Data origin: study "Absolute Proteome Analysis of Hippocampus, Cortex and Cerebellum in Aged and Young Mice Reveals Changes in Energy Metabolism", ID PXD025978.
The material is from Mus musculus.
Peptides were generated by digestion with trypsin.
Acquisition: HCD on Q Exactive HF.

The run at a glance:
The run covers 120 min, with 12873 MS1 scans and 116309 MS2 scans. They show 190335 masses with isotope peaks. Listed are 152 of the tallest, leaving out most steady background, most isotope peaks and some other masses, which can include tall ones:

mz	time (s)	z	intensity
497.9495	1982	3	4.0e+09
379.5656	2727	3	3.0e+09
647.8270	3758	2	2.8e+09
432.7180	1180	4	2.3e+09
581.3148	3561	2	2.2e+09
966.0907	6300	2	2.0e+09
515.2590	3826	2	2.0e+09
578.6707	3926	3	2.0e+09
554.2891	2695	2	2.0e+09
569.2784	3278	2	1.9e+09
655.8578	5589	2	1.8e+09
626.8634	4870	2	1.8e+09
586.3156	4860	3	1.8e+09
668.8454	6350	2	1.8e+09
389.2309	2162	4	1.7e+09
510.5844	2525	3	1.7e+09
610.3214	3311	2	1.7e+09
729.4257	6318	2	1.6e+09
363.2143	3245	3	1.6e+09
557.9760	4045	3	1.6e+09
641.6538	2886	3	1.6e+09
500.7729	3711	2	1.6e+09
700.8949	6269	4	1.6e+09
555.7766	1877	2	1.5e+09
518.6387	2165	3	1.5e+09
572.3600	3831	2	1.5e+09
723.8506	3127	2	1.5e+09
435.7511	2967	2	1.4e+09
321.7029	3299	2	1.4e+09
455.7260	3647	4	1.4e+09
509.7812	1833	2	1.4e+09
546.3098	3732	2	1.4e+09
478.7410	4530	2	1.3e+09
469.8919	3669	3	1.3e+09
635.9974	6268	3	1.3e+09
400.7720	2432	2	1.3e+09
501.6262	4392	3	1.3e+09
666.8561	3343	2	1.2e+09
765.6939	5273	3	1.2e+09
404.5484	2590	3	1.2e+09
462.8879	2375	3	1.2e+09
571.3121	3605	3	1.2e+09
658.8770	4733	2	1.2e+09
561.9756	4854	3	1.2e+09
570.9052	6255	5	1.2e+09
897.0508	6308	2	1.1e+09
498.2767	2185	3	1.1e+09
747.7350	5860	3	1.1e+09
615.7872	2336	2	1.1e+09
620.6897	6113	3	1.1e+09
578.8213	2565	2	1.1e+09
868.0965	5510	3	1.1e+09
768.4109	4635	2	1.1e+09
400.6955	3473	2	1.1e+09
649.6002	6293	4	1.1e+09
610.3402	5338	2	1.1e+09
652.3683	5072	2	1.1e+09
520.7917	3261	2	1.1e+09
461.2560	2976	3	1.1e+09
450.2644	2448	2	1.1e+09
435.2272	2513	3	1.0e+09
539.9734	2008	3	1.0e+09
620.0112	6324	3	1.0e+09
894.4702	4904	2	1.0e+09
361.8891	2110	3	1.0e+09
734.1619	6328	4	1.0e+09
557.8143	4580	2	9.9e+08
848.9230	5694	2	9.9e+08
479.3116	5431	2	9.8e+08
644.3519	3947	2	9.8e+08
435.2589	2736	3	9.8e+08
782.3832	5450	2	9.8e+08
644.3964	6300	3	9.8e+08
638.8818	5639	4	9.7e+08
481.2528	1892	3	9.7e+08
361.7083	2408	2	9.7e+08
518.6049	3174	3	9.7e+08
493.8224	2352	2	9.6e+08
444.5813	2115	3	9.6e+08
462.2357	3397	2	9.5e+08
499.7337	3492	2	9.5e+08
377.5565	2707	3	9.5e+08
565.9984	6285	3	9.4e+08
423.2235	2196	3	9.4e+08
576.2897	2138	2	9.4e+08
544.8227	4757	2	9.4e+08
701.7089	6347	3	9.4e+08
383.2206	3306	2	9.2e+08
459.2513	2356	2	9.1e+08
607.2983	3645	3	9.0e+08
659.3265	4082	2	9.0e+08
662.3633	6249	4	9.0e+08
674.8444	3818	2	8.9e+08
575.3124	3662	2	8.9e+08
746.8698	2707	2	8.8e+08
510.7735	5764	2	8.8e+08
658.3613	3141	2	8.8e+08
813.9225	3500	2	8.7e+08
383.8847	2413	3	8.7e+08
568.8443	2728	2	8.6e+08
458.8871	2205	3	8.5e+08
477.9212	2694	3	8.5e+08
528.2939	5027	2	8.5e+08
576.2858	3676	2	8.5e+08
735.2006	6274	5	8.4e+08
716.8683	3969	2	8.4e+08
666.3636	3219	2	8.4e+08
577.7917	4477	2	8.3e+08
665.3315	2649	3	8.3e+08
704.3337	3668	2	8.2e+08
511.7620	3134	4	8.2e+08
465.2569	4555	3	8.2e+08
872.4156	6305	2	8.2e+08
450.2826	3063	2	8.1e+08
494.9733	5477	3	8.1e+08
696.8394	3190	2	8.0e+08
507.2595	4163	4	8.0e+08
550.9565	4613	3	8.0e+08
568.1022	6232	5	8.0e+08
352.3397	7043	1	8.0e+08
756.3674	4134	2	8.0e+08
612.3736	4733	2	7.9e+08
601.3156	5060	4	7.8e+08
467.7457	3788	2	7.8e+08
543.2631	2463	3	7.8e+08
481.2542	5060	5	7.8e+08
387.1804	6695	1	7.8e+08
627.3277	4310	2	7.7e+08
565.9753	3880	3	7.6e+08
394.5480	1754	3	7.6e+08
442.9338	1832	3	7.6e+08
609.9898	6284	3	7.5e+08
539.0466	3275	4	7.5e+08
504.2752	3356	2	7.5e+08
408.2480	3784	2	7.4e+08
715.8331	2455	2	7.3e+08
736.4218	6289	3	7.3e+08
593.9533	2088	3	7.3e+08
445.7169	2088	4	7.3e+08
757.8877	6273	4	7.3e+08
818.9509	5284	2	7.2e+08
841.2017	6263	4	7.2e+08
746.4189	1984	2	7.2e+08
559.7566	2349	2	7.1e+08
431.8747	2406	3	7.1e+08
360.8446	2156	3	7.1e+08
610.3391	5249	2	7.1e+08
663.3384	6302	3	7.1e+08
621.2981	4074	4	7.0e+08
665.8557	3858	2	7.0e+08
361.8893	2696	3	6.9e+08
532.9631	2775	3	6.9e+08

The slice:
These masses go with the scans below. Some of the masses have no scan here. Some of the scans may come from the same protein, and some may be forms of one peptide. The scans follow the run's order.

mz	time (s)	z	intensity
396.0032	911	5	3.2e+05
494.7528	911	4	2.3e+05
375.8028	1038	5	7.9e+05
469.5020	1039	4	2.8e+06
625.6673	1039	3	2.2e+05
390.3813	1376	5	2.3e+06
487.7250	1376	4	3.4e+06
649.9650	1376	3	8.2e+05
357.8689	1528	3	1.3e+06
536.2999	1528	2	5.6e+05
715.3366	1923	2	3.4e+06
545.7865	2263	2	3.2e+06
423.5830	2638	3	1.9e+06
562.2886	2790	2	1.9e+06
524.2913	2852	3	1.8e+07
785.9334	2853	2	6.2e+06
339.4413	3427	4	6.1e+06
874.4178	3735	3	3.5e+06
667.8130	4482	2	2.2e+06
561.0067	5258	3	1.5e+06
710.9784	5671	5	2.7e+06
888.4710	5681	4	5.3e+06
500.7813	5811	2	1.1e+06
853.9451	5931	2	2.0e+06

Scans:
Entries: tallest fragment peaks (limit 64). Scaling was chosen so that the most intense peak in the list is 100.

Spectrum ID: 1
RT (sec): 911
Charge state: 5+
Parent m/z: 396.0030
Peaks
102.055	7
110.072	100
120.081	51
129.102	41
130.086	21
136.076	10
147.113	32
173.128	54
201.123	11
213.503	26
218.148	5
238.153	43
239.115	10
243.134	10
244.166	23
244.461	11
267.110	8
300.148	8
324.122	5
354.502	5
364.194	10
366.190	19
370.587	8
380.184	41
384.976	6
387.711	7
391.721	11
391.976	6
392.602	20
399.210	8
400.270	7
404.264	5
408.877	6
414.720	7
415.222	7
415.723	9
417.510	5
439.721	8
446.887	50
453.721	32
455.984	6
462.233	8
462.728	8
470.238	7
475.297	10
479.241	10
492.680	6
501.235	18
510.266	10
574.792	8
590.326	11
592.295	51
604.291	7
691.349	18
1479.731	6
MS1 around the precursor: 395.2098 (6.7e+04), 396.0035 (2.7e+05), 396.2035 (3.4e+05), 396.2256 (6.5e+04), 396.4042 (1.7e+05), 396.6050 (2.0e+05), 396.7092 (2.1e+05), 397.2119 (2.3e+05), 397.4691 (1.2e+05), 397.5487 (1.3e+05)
Match: HEAQRHFLETHDARTK, probability 0.99
Source protein: Bridge-like lipid transfer protein family member 1 (Bltp1, A2AAE1)
Fragment assignments:
Imm-E 102.055
Imm-H 110.072
Imm-F 120.081
y1-H2O 129.102
y1-NH3 130.086
y1 147.113
y4++ 238.153
a2 239.115
y6+++ 243.134
b2 267.110
y6++ 364.194
b6++ 380.184
parent-NH3^5 392.602
y3 404.264
y7++ 414.720
y7++ isotope 415.222
b7++ 453.721
y8-H2O++ 470.238
y4 475.297
y8++ 479.241
b12+++ 501.235
b8++ 510.266
b9++ 574.792
y5 590.326
b5-H2O 604.291

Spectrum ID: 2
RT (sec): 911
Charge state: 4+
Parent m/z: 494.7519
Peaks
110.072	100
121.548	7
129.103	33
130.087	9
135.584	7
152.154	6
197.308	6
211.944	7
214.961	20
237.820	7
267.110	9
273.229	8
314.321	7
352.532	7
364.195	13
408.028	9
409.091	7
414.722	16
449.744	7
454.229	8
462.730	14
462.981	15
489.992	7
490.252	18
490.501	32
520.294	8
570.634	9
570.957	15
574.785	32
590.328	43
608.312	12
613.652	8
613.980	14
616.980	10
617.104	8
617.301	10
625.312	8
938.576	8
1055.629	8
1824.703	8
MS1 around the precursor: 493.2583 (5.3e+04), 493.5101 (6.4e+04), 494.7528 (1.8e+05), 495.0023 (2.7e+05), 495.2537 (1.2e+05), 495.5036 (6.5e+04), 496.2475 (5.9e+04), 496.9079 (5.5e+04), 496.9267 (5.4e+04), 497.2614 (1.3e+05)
Same neutral mass as scan 1, at another charge and at about the same time. Shared peaks include that scan's b2, b9++, y5, y6++ and y7++.
Match: HEAQRHFLETHDARTK, probability 0.90
Source protein: Bridge-like lipid transfer protein family member 1 (Bltp1, A2AAE1)
Fragment assignments:
Imm-H 110.072
y1-H2O 129.103
y1-NH3 130.087
b2 267.110
y6++ 364.195
y7++ 414.722
parent-H2O++++ 490.252
parent-NH3++++ 490.501
y14+++ 570.634
b9++ 574.785
y5 590.328
y15+++ 613.652
b10++ 625.312

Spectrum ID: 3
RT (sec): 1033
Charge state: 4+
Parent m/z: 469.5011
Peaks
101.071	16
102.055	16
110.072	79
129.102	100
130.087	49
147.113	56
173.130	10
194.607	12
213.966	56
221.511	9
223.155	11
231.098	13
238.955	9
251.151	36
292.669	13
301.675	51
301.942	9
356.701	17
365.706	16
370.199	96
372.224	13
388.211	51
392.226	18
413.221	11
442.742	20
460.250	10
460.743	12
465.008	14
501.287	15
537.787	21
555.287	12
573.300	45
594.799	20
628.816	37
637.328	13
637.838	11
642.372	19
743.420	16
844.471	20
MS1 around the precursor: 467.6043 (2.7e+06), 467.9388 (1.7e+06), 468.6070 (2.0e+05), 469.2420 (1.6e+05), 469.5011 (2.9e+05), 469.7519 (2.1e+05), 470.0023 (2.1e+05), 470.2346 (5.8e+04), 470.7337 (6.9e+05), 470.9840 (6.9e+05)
Match: HIHITQATETTTTRHK, probability 0.99
Source protein: Clathrin interactor 1 (Clint1, Q99KN9)
Fragment assignments:
Imm-Q 101.071
Imm-E 102.055
Imm-H 110.072
y1-H2O 129.102
y1-NH3 130.087
y1 147.113
b3++ 194.607
a2 223.155
TE internal 231.098
b2 251.151
b5-H2O++ 292.669
b5++ 301.675
b6-H2O++ 356.701
b6++ 365.706
b3-H2O 370.199
b3 388.211
b8-H2O++ 442.742
TTTR internal 460.250
b4 501.287
y9++ 537.787
y10++ 573.300
y11-NH3++ 628.816
y11++ 637.328
y5 642.372
y6 743.420
y7 844.471

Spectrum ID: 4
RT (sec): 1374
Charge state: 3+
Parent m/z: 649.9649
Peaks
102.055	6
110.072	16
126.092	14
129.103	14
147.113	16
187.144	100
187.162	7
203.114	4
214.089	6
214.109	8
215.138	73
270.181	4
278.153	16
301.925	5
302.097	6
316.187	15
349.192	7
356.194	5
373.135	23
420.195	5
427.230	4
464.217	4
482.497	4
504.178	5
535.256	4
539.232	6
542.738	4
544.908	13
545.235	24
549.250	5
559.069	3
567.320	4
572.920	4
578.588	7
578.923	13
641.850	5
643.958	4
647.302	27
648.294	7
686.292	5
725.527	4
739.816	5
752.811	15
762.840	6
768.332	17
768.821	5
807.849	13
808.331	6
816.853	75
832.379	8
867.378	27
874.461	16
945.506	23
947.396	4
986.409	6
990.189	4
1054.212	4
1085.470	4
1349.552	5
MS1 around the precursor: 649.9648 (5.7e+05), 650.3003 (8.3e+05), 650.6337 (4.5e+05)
Match: TLTPGGHAEHDGQPYCHK, probability 0.99
Source protein: Cysteine-rich protein 2 (Crip2, Q9DCT8)
Fragment assignments:
Imm-E 102.055
Imm-H 110.072
y1-H2O 129.103
y1 147.113
a2 187.144
b2 215.138
b3 316.187
y9++ 542.738
y15+++ 544.908
y16+++ 578.588
y16+++ isotope 578.923
parent-H2O+++ 643.958
y5 647.302
y13++ 739.816
y14++ 768.332
y15-H2O++ 807.849
y15++ 816.853
y7 832.379
y16++ 867.378

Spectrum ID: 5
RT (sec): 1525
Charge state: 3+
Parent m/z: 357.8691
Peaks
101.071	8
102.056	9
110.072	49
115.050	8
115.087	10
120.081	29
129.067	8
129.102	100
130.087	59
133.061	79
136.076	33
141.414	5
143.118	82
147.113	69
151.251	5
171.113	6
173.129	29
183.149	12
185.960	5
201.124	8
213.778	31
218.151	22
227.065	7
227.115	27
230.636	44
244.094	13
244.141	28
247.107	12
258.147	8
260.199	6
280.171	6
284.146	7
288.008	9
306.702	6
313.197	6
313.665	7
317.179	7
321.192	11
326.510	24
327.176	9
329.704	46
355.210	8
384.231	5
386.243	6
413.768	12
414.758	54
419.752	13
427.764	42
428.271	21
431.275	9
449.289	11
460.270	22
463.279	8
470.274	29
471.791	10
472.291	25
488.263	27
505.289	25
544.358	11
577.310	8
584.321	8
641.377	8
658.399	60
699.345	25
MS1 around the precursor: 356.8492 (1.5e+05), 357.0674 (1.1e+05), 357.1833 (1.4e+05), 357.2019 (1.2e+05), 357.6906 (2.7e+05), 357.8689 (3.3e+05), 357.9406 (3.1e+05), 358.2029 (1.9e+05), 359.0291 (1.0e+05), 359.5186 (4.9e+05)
Match: DQGINIRQK, probability 0.99
Source protein: Clathrin interactor 1 (Clint1, Q99KN9)
Fragment assignments:
Imm-Q 101.071
y1-H2O 129.102
y1-NH3 130.087
y1 147.113
b2-NH3 227.065
b2 244.094
y2-NH3 258.147
y5-NH3++ 321.192
y5++ 329.704
y6++ 386.243
y7++ 414.758
y3 431.275
y8-NH3++ 470.274
y4 544.358
y5-NH3 641.377
y5 658.399

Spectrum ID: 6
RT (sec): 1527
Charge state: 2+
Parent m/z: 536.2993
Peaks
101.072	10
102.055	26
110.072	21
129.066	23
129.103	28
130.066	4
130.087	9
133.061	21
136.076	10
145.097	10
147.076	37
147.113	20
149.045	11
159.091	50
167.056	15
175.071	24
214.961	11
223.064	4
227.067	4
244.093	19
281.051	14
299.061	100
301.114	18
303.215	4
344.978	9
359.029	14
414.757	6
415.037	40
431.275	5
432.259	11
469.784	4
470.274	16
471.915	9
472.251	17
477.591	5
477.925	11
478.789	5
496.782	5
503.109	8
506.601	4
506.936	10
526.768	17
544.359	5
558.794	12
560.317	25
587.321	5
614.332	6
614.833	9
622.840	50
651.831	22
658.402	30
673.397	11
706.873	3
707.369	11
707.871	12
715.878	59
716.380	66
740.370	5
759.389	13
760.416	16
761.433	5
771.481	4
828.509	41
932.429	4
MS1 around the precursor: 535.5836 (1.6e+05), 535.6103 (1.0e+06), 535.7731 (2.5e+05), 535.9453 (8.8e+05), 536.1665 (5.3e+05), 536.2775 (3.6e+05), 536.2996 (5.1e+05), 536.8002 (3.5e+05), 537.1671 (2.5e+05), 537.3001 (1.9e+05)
The same neutral mass as scan 5, in a different charge state and at about the same time. Recurring here: that scan's b2, y1, y3, y4, y5 and y7++.
Match: DQGINIRQK, probability 0.98
Source protein: Clathrin interactor 1 (Clint1, Q99KN9)
Fragment assignments:
Imm-Q 101.072
y1-H2O 129.103
y1-NH3 130.087
y1 147.113
b2-NH3 227.067
b2 244.093
b3 301.114
y7++ 414.757
y3 431.275
y8-NH3++ 470.274
y8++ 478.789
y4 544.359
y5 658.402
y6 771.481
y7 828.509
Further peaks fit a co-eluting peptide: SSWARQESLQERK, 3+, precursor 535.61. Ions: b2 175.071, y2 303.215, y3 432.259, y4 560.317, y5 673.397, b8 932.429

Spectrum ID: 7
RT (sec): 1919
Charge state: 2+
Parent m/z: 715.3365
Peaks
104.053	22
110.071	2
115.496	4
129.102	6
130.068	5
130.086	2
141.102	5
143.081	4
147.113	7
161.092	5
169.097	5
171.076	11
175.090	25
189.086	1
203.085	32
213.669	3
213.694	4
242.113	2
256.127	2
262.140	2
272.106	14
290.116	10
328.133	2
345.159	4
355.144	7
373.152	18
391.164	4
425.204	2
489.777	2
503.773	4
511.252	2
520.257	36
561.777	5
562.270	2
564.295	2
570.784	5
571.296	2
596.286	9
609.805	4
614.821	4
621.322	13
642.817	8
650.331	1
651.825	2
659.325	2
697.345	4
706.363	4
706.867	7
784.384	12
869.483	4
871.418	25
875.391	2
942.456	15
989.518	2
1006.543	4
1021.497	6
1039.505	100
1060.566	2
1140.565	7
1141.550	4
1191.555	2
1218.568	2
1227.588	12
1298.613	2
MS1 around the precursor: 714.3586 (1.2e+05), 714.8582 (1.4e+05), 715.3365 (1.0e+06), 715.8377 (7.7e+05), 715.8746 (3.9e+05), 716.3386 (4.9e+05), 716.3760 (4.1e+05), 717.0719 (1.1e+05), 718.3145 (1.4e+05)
Match: MASTPASYGNTTTK, probability 0.99
Source protein: Sec1 family domain-containing protein 1 (Scfd1, Q8BRF7)
Fragment assignments:
Imm-M 104.053
y1-H2O 129.102
y1-NH3 130.086
PA-CO internal 141.102
y1 147.113
ST-CO internal 161.092
PA internal 169.097
ST-H2O internal 171.076
a2 175.090
ST internal 189.086
b2 203.085
b3-H2O 272.106
b3 290.116
b4-H2O 373.152
b4 391.164
y10-H2O++ 511.252
y10++ 520.257
y11-H2O++ 561.777
y11-NH3++ 562.270
y5 564.295
y11++ 570.784
y6 621.322
y7 784.384
y8 871.418
y9 942.456
y10-H2O 1021.497
y10 1039.505
y11 1140.565
y12 1227.588
y13 1298.613

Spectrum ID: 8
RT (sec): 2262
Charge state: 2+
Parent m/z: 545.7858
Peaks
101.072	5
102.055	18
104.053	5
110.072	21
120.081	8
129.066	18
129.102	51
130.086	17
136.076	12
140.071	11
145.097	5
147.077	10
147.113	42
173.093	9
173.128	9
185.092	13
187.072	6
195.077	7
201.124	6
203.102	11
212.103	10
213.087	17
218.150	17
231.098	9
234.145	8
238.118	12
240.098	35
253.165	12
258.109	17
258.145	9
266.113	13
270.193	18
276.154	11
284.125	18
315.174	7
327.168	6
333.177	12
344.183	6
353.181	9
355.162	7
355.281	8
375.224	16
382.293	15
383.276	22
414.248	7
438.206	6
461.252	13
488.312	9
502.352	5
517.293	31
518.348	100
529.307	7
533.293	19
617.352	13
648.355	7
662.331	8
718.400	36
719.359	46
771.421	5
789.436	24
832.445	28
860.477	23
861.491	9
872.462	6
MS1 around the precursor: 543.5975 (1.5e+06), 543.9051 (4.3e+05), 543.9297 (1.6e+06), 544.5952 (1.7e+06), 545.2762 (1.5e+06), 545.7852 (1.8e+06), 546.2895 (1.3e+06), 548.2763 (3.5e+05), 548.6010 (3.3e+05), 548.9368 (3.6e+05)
Match: ETAATEIVEK, probability 0.99
Source protein: Probable proline--tRNA ligase, mitochondrial (Pars2, Q8CFI5)
Fragment assignments:
a1 102.055
y1-H2O 129.102
y1-NH3 130.086
y1 147.113
a2 203.102
b2-H2O 213.087
b2 231.098
y2-H2O 258.145
y2 276.154
b3-H2O 284.125
TEI internal 344.183
b4-H2O 355.162
y3 375.224
y4 488.312
y5 617.352
y6 718.400
y7-H2O 771.421
y7 789.436
y8 860.477

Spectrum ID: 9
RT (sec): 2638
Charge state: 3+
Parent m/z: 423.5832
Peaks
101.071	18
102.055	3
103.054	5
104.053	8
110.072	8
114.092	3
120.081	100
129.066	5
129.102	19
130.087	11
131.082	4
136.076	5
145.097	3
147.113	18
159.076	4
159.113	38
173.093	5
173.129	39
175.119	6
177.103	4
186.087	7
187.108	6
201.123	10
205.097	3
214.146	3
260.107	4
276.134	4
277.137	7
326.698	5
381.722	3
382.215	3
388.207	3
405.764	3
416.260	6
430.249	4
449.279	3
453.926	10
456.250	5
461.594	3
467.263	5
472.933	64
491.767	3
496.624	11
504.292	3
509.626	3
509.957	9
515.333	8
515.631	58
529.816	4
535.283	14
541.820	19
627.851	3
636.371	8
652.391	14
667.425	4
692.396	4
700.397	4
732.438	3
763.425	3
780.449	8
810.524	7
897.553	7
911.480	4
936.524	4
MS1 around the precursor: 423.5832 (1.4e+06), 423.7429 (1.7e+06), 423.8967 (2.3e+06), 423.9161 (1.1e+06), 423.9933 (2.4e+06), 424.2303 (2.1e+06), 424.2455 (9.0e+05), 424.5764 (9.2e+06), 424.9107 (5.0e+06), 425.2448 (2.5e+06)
Match: SVGQSPLRSPLK, probability 0.90
Source protein: Bridge-like lipid transfer protein family member 1 (Bltp1, A2AAE1)
Fragment assignments:
Imm-Q 101.071
y1-H2O 129.102
y1-NH3 130.087
y1 147.113
a2 159.113
b2 187.108
y7++ 405.764
y8++ 449.279
y10++ 541.820
y7 810.524
y8 897.553
Further peaks fit a co-eluting peptide: TVSAMQHVLQR, 3+, precursor 423.90. Ions: y1 175.119, b2 201.123, y3 416.260, y4 515.333, y5 652.391, y6 780.449

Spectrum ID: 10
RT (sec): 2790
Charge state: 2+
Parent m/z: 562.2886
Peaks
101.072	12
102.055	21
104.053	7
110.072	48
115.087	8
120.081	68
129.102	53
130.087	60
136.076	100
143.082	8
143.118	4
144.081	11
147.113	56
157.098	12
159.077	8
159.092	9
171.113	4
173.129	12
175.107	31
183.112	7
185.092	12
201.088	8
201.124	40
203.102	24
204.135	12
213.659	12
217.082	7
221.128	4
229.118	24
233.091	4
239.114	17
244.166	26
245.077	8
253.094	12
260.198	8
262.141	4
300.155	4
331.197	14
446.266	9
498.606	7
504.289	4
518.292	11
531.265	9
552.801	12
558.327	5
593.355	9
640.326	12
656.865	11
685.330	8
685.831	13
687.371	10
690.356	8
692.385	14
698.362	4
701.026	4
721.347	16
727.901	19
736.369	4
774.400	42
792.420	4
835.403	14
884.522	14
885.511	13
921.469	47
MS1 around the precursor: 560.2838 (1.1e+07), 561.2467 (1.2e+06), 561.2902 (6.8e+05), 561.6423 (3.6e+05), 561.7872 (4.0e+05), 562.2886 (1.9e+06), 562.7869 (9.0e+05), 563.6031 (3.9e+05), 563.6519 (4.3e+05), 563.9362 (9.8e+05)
Match: TTFSENLSPK, probability 0.99
Source protein: Bridge-like lipid transfer protein family member 1 (Bltp1, A2AAE1)
Fragment assignments:
Imm-E 102.055
Imm-F 120.081
y1-H2O 129.102
y1-NH3 130.087
y1 147.113
a2 175.107
b2-H2O 185.092
b2 203.102
y2 244.166
y3 331.197
y5 558.327
y6 687.371
y7 774.400
y8 921.469

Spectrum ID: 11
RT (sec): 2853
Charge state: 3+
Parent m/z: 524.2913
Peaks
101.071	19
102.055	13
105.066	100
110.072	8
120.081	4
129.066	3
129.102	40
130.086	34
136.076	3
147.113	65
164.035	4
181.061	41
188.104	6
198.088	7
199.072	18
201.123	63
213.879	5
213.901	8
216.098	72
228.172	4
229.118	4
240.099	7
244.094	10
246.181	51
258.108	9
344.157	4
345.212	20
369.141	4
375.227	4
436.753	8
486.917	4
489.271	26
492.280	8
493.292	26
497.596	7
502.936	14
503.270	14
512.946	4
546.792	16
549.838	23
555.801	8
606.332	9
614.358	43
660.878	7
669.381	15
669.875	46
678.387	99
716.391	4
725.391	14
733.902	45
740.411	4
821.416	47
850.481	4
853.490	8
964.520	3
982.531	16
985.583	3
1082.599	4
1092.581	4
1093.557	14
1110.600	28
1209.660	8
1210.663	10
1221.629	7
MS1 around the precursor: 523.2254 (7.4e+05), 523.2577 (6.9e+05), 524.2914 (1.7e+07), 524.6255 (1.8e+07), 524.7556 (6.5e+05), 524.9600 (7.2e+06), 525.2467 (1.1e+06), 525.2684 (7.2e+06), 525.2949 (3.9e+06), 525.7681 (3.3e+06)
Match: SQQEILRQVNEVK, probability 0.99
Source protein: Protein ERGIC-53 (Lman1, Q9D0F3)
Fragment assignments:
Imm-Q 101.071
Imm-E 102.055
y1-H2O 129.102
y1-NH3 130.086
y1 147.113
a2 188.104
b2-H2O 198.088
b2-NH3 199.072
EV-CO internal 201.123
b2 216.098
y2-H2O 228.172
EV internal 229.118
QE-H2O internal 240.099
NE internal 244.094
y2 246.181
QE internal 258.108
b3 344.157
y3 375.227
y7++ 436.753
y4 489.271
y8++ 493.292
y9++ 549.838
y10++ 614.358
y11-H2O++ 669.381
y11-NH3++ 669.875
y11++ 678.387
y6 716.391
y12-NH3++ 733.902
y8 985.583
b9 1082.599

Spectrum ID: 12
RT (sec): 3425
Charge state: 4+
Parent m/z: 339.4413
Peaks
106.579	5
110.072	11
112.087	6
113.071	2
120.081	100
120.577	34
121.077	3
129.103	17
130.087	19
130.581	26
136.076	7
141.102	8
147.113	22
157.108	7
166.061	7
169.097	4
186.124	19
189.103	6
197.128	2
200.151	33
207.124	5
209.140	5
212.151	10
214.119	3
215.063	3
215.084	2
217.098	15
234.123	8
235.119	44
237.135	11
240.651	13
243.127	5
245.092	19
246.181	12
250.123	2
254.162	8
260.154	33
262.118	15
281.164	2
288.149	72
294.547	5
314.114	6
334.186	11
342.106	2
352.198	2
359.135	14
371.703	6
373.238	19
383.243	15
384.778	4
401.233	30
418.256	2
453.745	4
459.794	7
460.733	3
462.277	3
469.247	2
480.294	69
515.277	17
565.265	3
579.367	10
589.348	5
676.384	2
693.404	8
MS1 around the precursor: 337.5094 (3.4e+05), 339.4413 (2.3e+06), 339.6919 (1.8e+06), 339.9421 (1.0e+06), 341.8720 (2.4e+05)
Match: RMLNFNVPHVK, probability 0.99
Source protein: Sec1 family domain-containing protein 1 (Scfd1, Q8BRF7)
Fragment assignments:
Imm-H 110.072
Imm-R-NH3 112.087
Imm-F 120.081
y1-H2O 129.103
y1-NH3 130.087
y1 147.113
NV-CO internal 186.124
VP internal 197.128
PH-CO internal 207.124
HV-CO internal 209.140
NV internal 214.119
NF-CO internal 234.123
PH internal 235.119
HV internal 237.135
y4++ 240.651
y2 246.181
a2 260.154
NF internal 262.118
b2 288.149
VPH internal 334.186
a3 373.238
y3 383.243
b3 401.233
y8-NH3++ 469.247
y4 480.294
b4 515.277
y5 579.367
y6-NH3 676.384
y6 693.404

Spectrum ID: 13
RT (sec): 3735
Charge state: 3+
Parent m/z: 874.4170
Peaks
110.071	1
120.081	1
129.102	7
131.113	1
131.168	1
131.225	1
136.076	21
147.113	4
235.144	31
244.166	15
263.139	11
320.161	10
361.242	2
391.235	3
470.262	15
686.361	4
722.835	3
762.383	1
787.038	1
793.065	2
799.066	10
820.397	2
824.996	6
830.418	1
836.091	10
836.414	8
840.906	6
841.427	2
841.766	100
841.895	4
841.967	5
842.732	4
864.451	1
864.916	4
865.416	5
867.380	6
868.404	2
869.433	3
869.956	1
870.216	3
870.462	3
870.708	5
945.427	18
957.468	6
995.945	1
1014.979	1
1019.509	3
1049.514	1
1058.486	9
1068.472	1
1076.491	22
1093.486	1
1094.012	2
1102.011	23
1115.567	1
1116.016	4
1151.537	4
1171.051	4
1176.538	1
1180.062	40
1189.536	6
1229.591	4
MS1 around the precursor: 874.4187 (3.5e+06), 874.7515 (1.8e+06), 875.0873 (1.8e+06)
Match: YVGVSSDSVGGFRYNERYDPEPK, probability 0.90
Source protein: Clathrin interactor 1 (Clint1, Q99KN9)
Fragment assignments:
Imm-F 120.081
y1-H2O 129.102
Imm-Y 136.076
y1 147.113
a2 235.144
y2 244.166
b2 263.139
b3 320.161
y4 470.262
y21+++ 787.038
parent-H2O+++ 868.404
y16++ 957.468
y17++ 1014.979
y18++ 1058.486
b19++ 1076.491
y19-NH3++ 1093.486
y19++ 1102.011
b20-H2O++ 1116.016
y20++ 1151.537
y21-H2O++ 1171.051
y21++ 1180.062
b21++ 1189.536
y22++ 1229.591

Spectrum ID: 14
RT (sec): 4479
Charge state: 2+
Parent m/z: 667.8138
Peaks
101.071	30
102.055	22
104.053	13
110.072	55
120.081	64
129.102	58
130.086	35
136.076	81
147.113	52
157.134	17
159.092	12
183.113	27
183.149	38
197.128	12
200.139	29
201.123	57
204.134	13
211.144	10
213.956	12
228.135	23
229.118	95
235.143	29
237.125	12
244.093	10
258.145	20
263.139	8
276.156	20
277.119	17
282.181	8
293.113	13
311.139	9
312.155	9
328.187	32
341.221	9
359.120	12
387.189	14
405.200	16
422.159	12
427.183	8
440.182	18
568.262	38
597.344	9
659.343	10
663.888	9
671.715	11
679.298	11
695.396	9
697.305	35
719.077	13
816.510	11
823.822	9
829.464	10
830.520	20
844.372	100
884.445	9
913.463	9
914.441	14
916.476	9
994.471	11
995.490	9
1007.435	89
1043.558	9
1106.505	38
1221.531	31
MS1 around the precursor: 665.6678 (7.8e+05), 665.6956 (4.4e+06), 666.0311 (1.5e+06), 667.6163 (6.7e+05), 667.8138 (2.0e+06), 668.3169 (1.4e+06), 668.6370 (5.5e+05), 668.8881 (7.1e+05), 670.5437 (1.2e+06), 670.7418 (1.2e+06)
Match: LDVYFEYEEK, probability 0.99
Source protein: Sec1 family domain-containing protein 1 (Scfd1, Q8BRF7)
Fragment assignments:
Imm-E 102.055
Imm-F 120.081
y1-H2O 129.102
y1-NH3 130.086
Imm-Y 136.076
y1 147.113
a2 201.123
b2 229.118
VY-CO internal 235.143
y2-H2O 258.145
VY internal 263.139
y2 276.156
FE internal 277.119
EY internal 293.113
YF internal 311.139
b3 328.187
y3-H2O 387.189
y3 405.200
EYE internal 422.159
YFE internal 440.182
y4 568.262
y5-H2O 679.298
y5 697.305
y6 844.372
y7 1007.435
y8 1106.505
y9 1221.531

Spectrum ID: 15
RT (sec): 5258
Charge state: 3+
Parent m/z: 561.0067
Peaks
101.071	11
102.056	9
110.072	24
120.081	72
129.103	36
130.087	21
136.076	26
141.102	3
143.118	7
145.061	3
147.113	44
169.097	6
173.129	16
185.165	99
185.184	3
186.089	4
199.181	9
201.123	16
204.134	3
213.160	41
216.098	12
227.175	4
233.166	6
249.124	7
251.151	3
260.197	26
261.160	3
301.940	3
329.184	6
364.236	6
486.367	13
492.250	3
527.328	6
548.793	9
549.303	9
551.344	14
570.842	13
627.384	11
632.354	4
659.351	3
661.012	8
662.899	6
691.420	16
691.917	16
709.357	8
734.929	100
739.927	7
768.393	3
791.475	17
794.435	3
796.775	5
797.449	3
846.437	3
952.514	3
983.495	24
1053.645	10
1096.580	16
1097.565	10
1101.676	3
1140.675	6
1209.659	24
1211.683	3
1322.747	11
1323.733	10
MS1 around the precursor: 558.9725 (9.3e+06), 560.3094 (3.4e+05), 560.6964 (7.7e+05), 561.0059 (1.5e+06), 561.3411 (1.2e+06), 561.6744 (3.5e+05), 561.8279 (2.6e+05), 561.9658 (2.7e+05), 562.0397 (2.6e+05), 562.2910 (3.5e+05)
Match: VLSGALSPGRAADLLLK, probability 0.99
Source protein: Methylmalonic aciduria type A homolog, mitochondrial (Mmaa, Q8C7H1)
Fragment assignments:
y1-H2O 129.103
y1-NH3 130.087
SG internal 145.061
y1 147.113
LS-CO internal 173.129
a2 185.165
LL-CO internal 199.181
LS internal 201.123
b2 213.160
SGA internal 216.098
LL internal 227.175
y2 260.197
LSGA internal 329.184
y4 486.367
y10++ 527.328
y11++ 570.842
y12++ 627.384
y13++ 662.899
y14++ 691.420
y14++ isotope 691.917
y15++ 734.929
y16++ 791.475
y10 1053.645
y11 1140.675

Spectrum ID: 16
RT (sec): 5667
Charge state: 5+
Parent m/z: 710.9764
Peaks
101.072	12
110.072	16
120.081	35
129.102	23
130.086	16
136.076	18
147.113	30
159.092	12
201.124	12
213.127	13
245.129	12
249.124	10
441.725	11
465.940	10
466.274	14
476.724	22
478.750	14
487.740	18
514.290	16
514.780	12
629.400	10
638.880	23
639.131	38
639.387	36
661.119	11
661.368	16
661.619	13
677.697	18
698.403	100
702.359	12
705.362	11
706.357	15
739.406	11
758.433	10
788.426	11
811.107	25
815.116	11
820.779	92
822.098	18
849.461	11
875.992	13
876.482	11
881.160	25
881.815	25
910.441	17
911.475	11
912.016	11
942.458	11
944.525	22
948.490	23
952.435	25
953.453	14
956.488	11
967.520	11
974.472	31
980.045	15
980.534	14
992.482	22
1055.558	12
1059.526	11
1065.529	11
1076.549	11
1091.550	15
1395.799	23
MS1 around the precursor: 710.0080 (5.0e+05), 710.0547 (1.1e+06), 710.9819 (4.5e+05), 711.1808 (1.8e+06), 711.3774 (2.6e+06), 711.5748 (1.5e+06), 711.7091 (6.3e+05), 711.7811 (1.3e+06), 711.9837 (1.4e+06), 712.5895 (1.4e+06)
Match: GPHLVQSDGTVPFWAHAGNAIPSADQIRIAPSLK, probability 0.60
Source protein: Protein ERGIC-53 (Lman1, Q9D0F3), if the peptide is right
Fragment assignments:
Imm-Q 101.072
Imm-H 110.072
Imm-F 120.081
y1-H2O 129.102
y1-NH3 130.086
y1 147.113
Imm-W 159.092
y13+++ 465.940
y13+++ isotope 466.274
b10-H2O++ 487.740
y13++ 698.403
b7-NH3 702.359
y21+++ 739.406
y22+++ 788.426
y23+++ 820.779
y17++ 875.992
b10-H2O 974.472
y19++ 980.045
b10 992.482
b11 1091.550
y13 1395.799

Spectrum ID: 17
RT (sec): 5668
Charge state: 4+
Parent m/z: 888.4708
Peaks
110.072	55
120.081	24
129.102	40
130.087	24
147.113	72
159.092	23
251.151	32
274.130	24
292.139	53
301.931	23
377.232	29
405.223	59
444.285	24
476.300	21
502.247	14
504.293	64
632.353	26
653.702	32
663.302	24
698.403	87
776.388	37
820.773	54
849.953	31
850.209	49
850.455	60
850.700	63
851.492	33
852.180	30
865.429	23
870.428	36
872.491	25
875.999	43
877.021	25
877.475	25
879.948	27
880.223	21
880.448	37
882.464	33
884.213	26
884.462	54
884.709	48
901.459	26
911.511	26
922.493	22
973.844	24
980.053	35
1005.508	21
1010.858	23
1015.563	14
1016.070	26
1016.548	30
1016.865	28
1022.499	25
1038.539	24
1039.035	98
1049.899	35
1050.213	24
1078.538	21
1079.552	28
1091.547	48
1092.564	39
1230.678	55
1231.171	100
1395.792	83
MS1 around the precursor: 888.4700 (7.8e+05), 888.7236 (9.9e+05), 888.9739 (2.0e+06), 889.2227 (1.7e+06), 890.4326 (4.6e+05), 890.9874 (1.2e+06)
Match: GPHLVQSDGTVPFWAHAGNAIPSADQIRIAPSLK, probability 0.90
Source protein: Protein ERGIC-53 (Lman1, Q9D0F3)
Fragment assignments:
Imm-H 110.072
Imm-F 120.081
y1-H2O 129.102
y1-NH3 130.087
y1 147.113
Imm-W 159.092
HL internal 251.151
b3-H2O 274.130
b3 292.139
a4 377.232
b4 405.223
y4 444.285
a5 476.300
PFWA internal 502.247
b5 504.293
b6 632.353
y19+++ 653.702
y13++ 698.403
y23+++ 820.773
y32++++ 849.953
y32++++ isotope 850.209
y32++++ 2nd isotope 850.455
y32++++ 3rd isotope 850.700
b16++ 865.429
y17++ 875.999
parent-NH3++++ 884.213
parent-NH3++++ isotope 884.462
parent-NH3++++ 2nd isotope 884.709
y18++ 911.511
y28+++ 973.844
y19++ 980.053
y20++ 1015.563
y20++ isotope 1016.070
y29+++ 1016.548
b21++ 1078.538
b11 1091.547
y23++ 1230.678
y23++ isotope 1231.171
y13 1395.792

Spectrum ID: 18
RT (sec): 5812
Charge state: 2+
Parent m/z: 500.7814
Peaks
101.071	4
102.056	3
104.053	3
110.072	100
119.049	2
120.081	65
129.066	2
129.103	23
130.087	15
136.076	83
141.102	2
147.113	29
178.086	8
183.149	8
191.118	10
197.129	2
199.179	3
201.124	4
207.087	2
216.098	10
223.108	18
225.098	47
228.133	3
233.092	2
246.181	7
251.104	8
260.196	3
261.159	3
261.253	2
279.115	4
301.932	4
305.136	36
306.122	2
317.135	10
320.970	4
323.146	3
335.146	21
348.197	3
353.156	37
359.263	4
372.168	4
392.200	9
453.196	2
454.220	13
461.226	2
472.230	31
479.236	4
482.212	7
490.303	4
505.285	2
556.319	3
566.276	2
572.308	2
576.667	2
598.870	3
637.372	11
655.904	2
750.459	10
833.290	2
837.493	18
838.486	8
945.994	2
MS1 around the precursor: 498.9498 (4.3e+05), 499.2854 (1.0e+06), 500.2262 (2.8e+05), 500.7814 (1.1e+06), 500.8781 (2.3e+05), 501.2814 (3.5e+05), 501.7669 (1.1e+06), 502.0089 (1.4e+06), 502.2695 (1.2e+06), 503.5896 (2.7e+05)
Match: YSLFMLVK, probability 0.99
Source protein: Bridge-like lipid transfer protein family member 1 (Bltp1, A2AAE1)
Fragment assignments:
Imm-M 104.053
Imm-F 120.081
y1-H2O 129.103
y1-NH3 130.087
Imm-Y 136.076
y1 147.113
a2 223.108
b2-H2O 233.092
y2 246.181
b2 251.104
y3 359.263
LFM internal 392.200
SLFM internal 479.236
y4 490.303
LFML internal 505.285
y5 637.372
y6 750.459
y7 837.493

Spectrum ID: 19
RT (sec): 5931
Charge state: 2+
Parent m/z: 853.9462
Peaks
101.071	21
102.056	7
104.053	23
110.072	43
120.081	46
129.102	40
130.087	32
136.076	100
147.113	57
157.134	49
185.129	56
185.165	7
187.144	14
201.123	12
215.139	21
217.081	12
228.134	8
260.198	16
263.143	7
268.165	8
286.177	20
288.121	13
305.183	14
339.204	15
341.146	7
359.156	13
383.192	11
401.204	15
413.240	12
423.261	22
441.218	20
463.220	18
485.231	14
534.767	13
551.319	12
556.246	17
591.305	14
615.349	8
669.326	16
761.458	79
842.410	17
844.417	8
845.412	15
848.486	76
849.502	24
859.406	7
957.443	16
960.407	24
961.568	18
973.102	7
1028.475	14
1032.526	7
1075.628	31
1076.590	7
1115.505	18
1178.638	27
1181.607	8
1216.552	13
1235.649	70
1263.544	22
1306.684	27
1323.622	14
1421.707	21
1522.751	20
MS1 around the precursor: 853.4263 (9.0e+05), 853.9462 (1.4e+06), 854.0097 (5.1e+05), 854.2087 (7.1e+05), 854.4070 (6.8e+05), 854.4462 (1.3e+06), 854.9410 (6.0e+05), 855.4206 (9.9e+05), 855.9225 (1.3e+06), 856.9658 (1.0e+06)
Match: ALTDAGCNLSPLQYIK, probability 0.99
Source protein: Sec1 family domain-containing protein 1 (Scfd1, Q8BRF7)
Fragment assignments:
Imm-Q 101.071
y1-H2O 129.102
y1-NH3 130.087
Imm-Y 136.076
y1 147.113
a2 157.134
b2 185.129
LT-CO internal 187.144
LS internal 201.123
LT internal 215.139
TD internal 217.081
NL internal 228.134
y2 260.198
b3-H2O 268.165
b3 286.177
TDA internal 288.121
PLQ internal 339.204
b4-H2O 383.192
b4 401.204
y3 423.261
y4 551.319
PLQYI internal 615.349
y6 761.458
y7 848.486
b9 859.406
y8 961.568
y9 1075.628
y10 1178.638
y11 1235.649
y12 1306.684
y13 1421.707
y14 1522.751

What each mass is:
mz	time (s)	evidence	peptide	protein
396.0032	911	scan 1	HEAQRHFLETHDARTK	Bltp1
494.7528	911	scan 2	HEAQRHFLETHDARTK	Bltp1
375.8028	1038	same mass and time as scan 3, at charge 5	HIHITQATETTTTRHK	Clint1
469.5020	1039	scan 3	HIHITQATETTTTRHK	Clint1
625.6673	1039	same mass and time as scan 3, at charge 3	HIHITQATETTTTRHK	Clint1
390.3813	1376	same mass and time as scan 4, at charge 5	TLTPGGHAEHDGQPYCHK	Crip2
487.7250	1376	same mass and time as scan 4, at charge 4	TLTPGGHAEHDGQPYCHK	Crip2
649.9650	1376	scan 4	TLTPGGHAEHDGQPYCHK	Crip2
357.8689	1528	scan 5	DQGINIRQK	Clint1
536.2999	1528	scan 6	DQGINIRQK	Clint1
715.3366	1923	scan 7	MASTPASYGNTTTK	Scfd1
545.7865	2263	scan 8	ETAATEIVEK	Pars2
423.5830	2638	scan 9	SVGQSPLRSPLK	Bltp1
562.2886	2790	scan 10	TTFSENLSPK	Bltp1
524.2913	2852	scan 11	SQQEILRQVNEVK	Lman1
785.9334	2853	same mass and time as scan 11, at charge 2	SQQEILRQVNEVK	Lman1
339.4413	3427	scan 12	RMLNFNVPHVK	Scfd1
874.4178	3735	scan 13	YVGVSSDSVGGFRYNERYDPEPK	Clint1
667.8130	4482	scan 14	LDVYFEYEEK	Scfd1
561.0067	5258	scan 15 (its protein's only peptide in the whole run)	VLSGALSPGRAADLLLK	Mmaa (rests on one peptide)
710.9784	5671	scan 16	GPHLVQSDGTVPFWAHAGNAIPSADQIRIAPSLK (uncertain)	Lman1, if the peptide is right
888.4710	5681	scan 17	GPHLVQSDGTVPFWAHAGNAIPSADQIRIAPSLK	Lman1
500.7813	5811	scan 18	YSLFMLVK	Bltp1
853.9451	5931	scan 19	ALTDAGCNLSPLQYIK	Scfd1

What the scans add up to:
- Scans 1, 2, 9, 10 and 18: 4 peptides of Bridge-like lipid transfer protein family member 1 (Bltp1, A2AAE1). These scans cover residues 602-609, 1092-1107, 1297-1308 and 1674-1683 of its 5005 residues.
- Scans 3, 5, 6 and 13: 3 peptides of Clathrin interactor 1 (Clint1, Q99KN9). These scans cover residues 131-139, 167-189 and 269-284 of its 631 residues.
- Scans 7, 12, 14 and 19: 4 peptides of Sec1 family domain-containing protein 1 (Scfd1, Q8BRF7). These scans cover residues 22-32, 415-424, 476-491 and 499-512 of its 639 residues.
- Scans 11 and 17: 2 peptides of Protein ERGIC-53 (Lman1, Q9D0F3). These scans cover residues 62-95 and 403-415 of its 517 residues. Scan 16 may belong here too.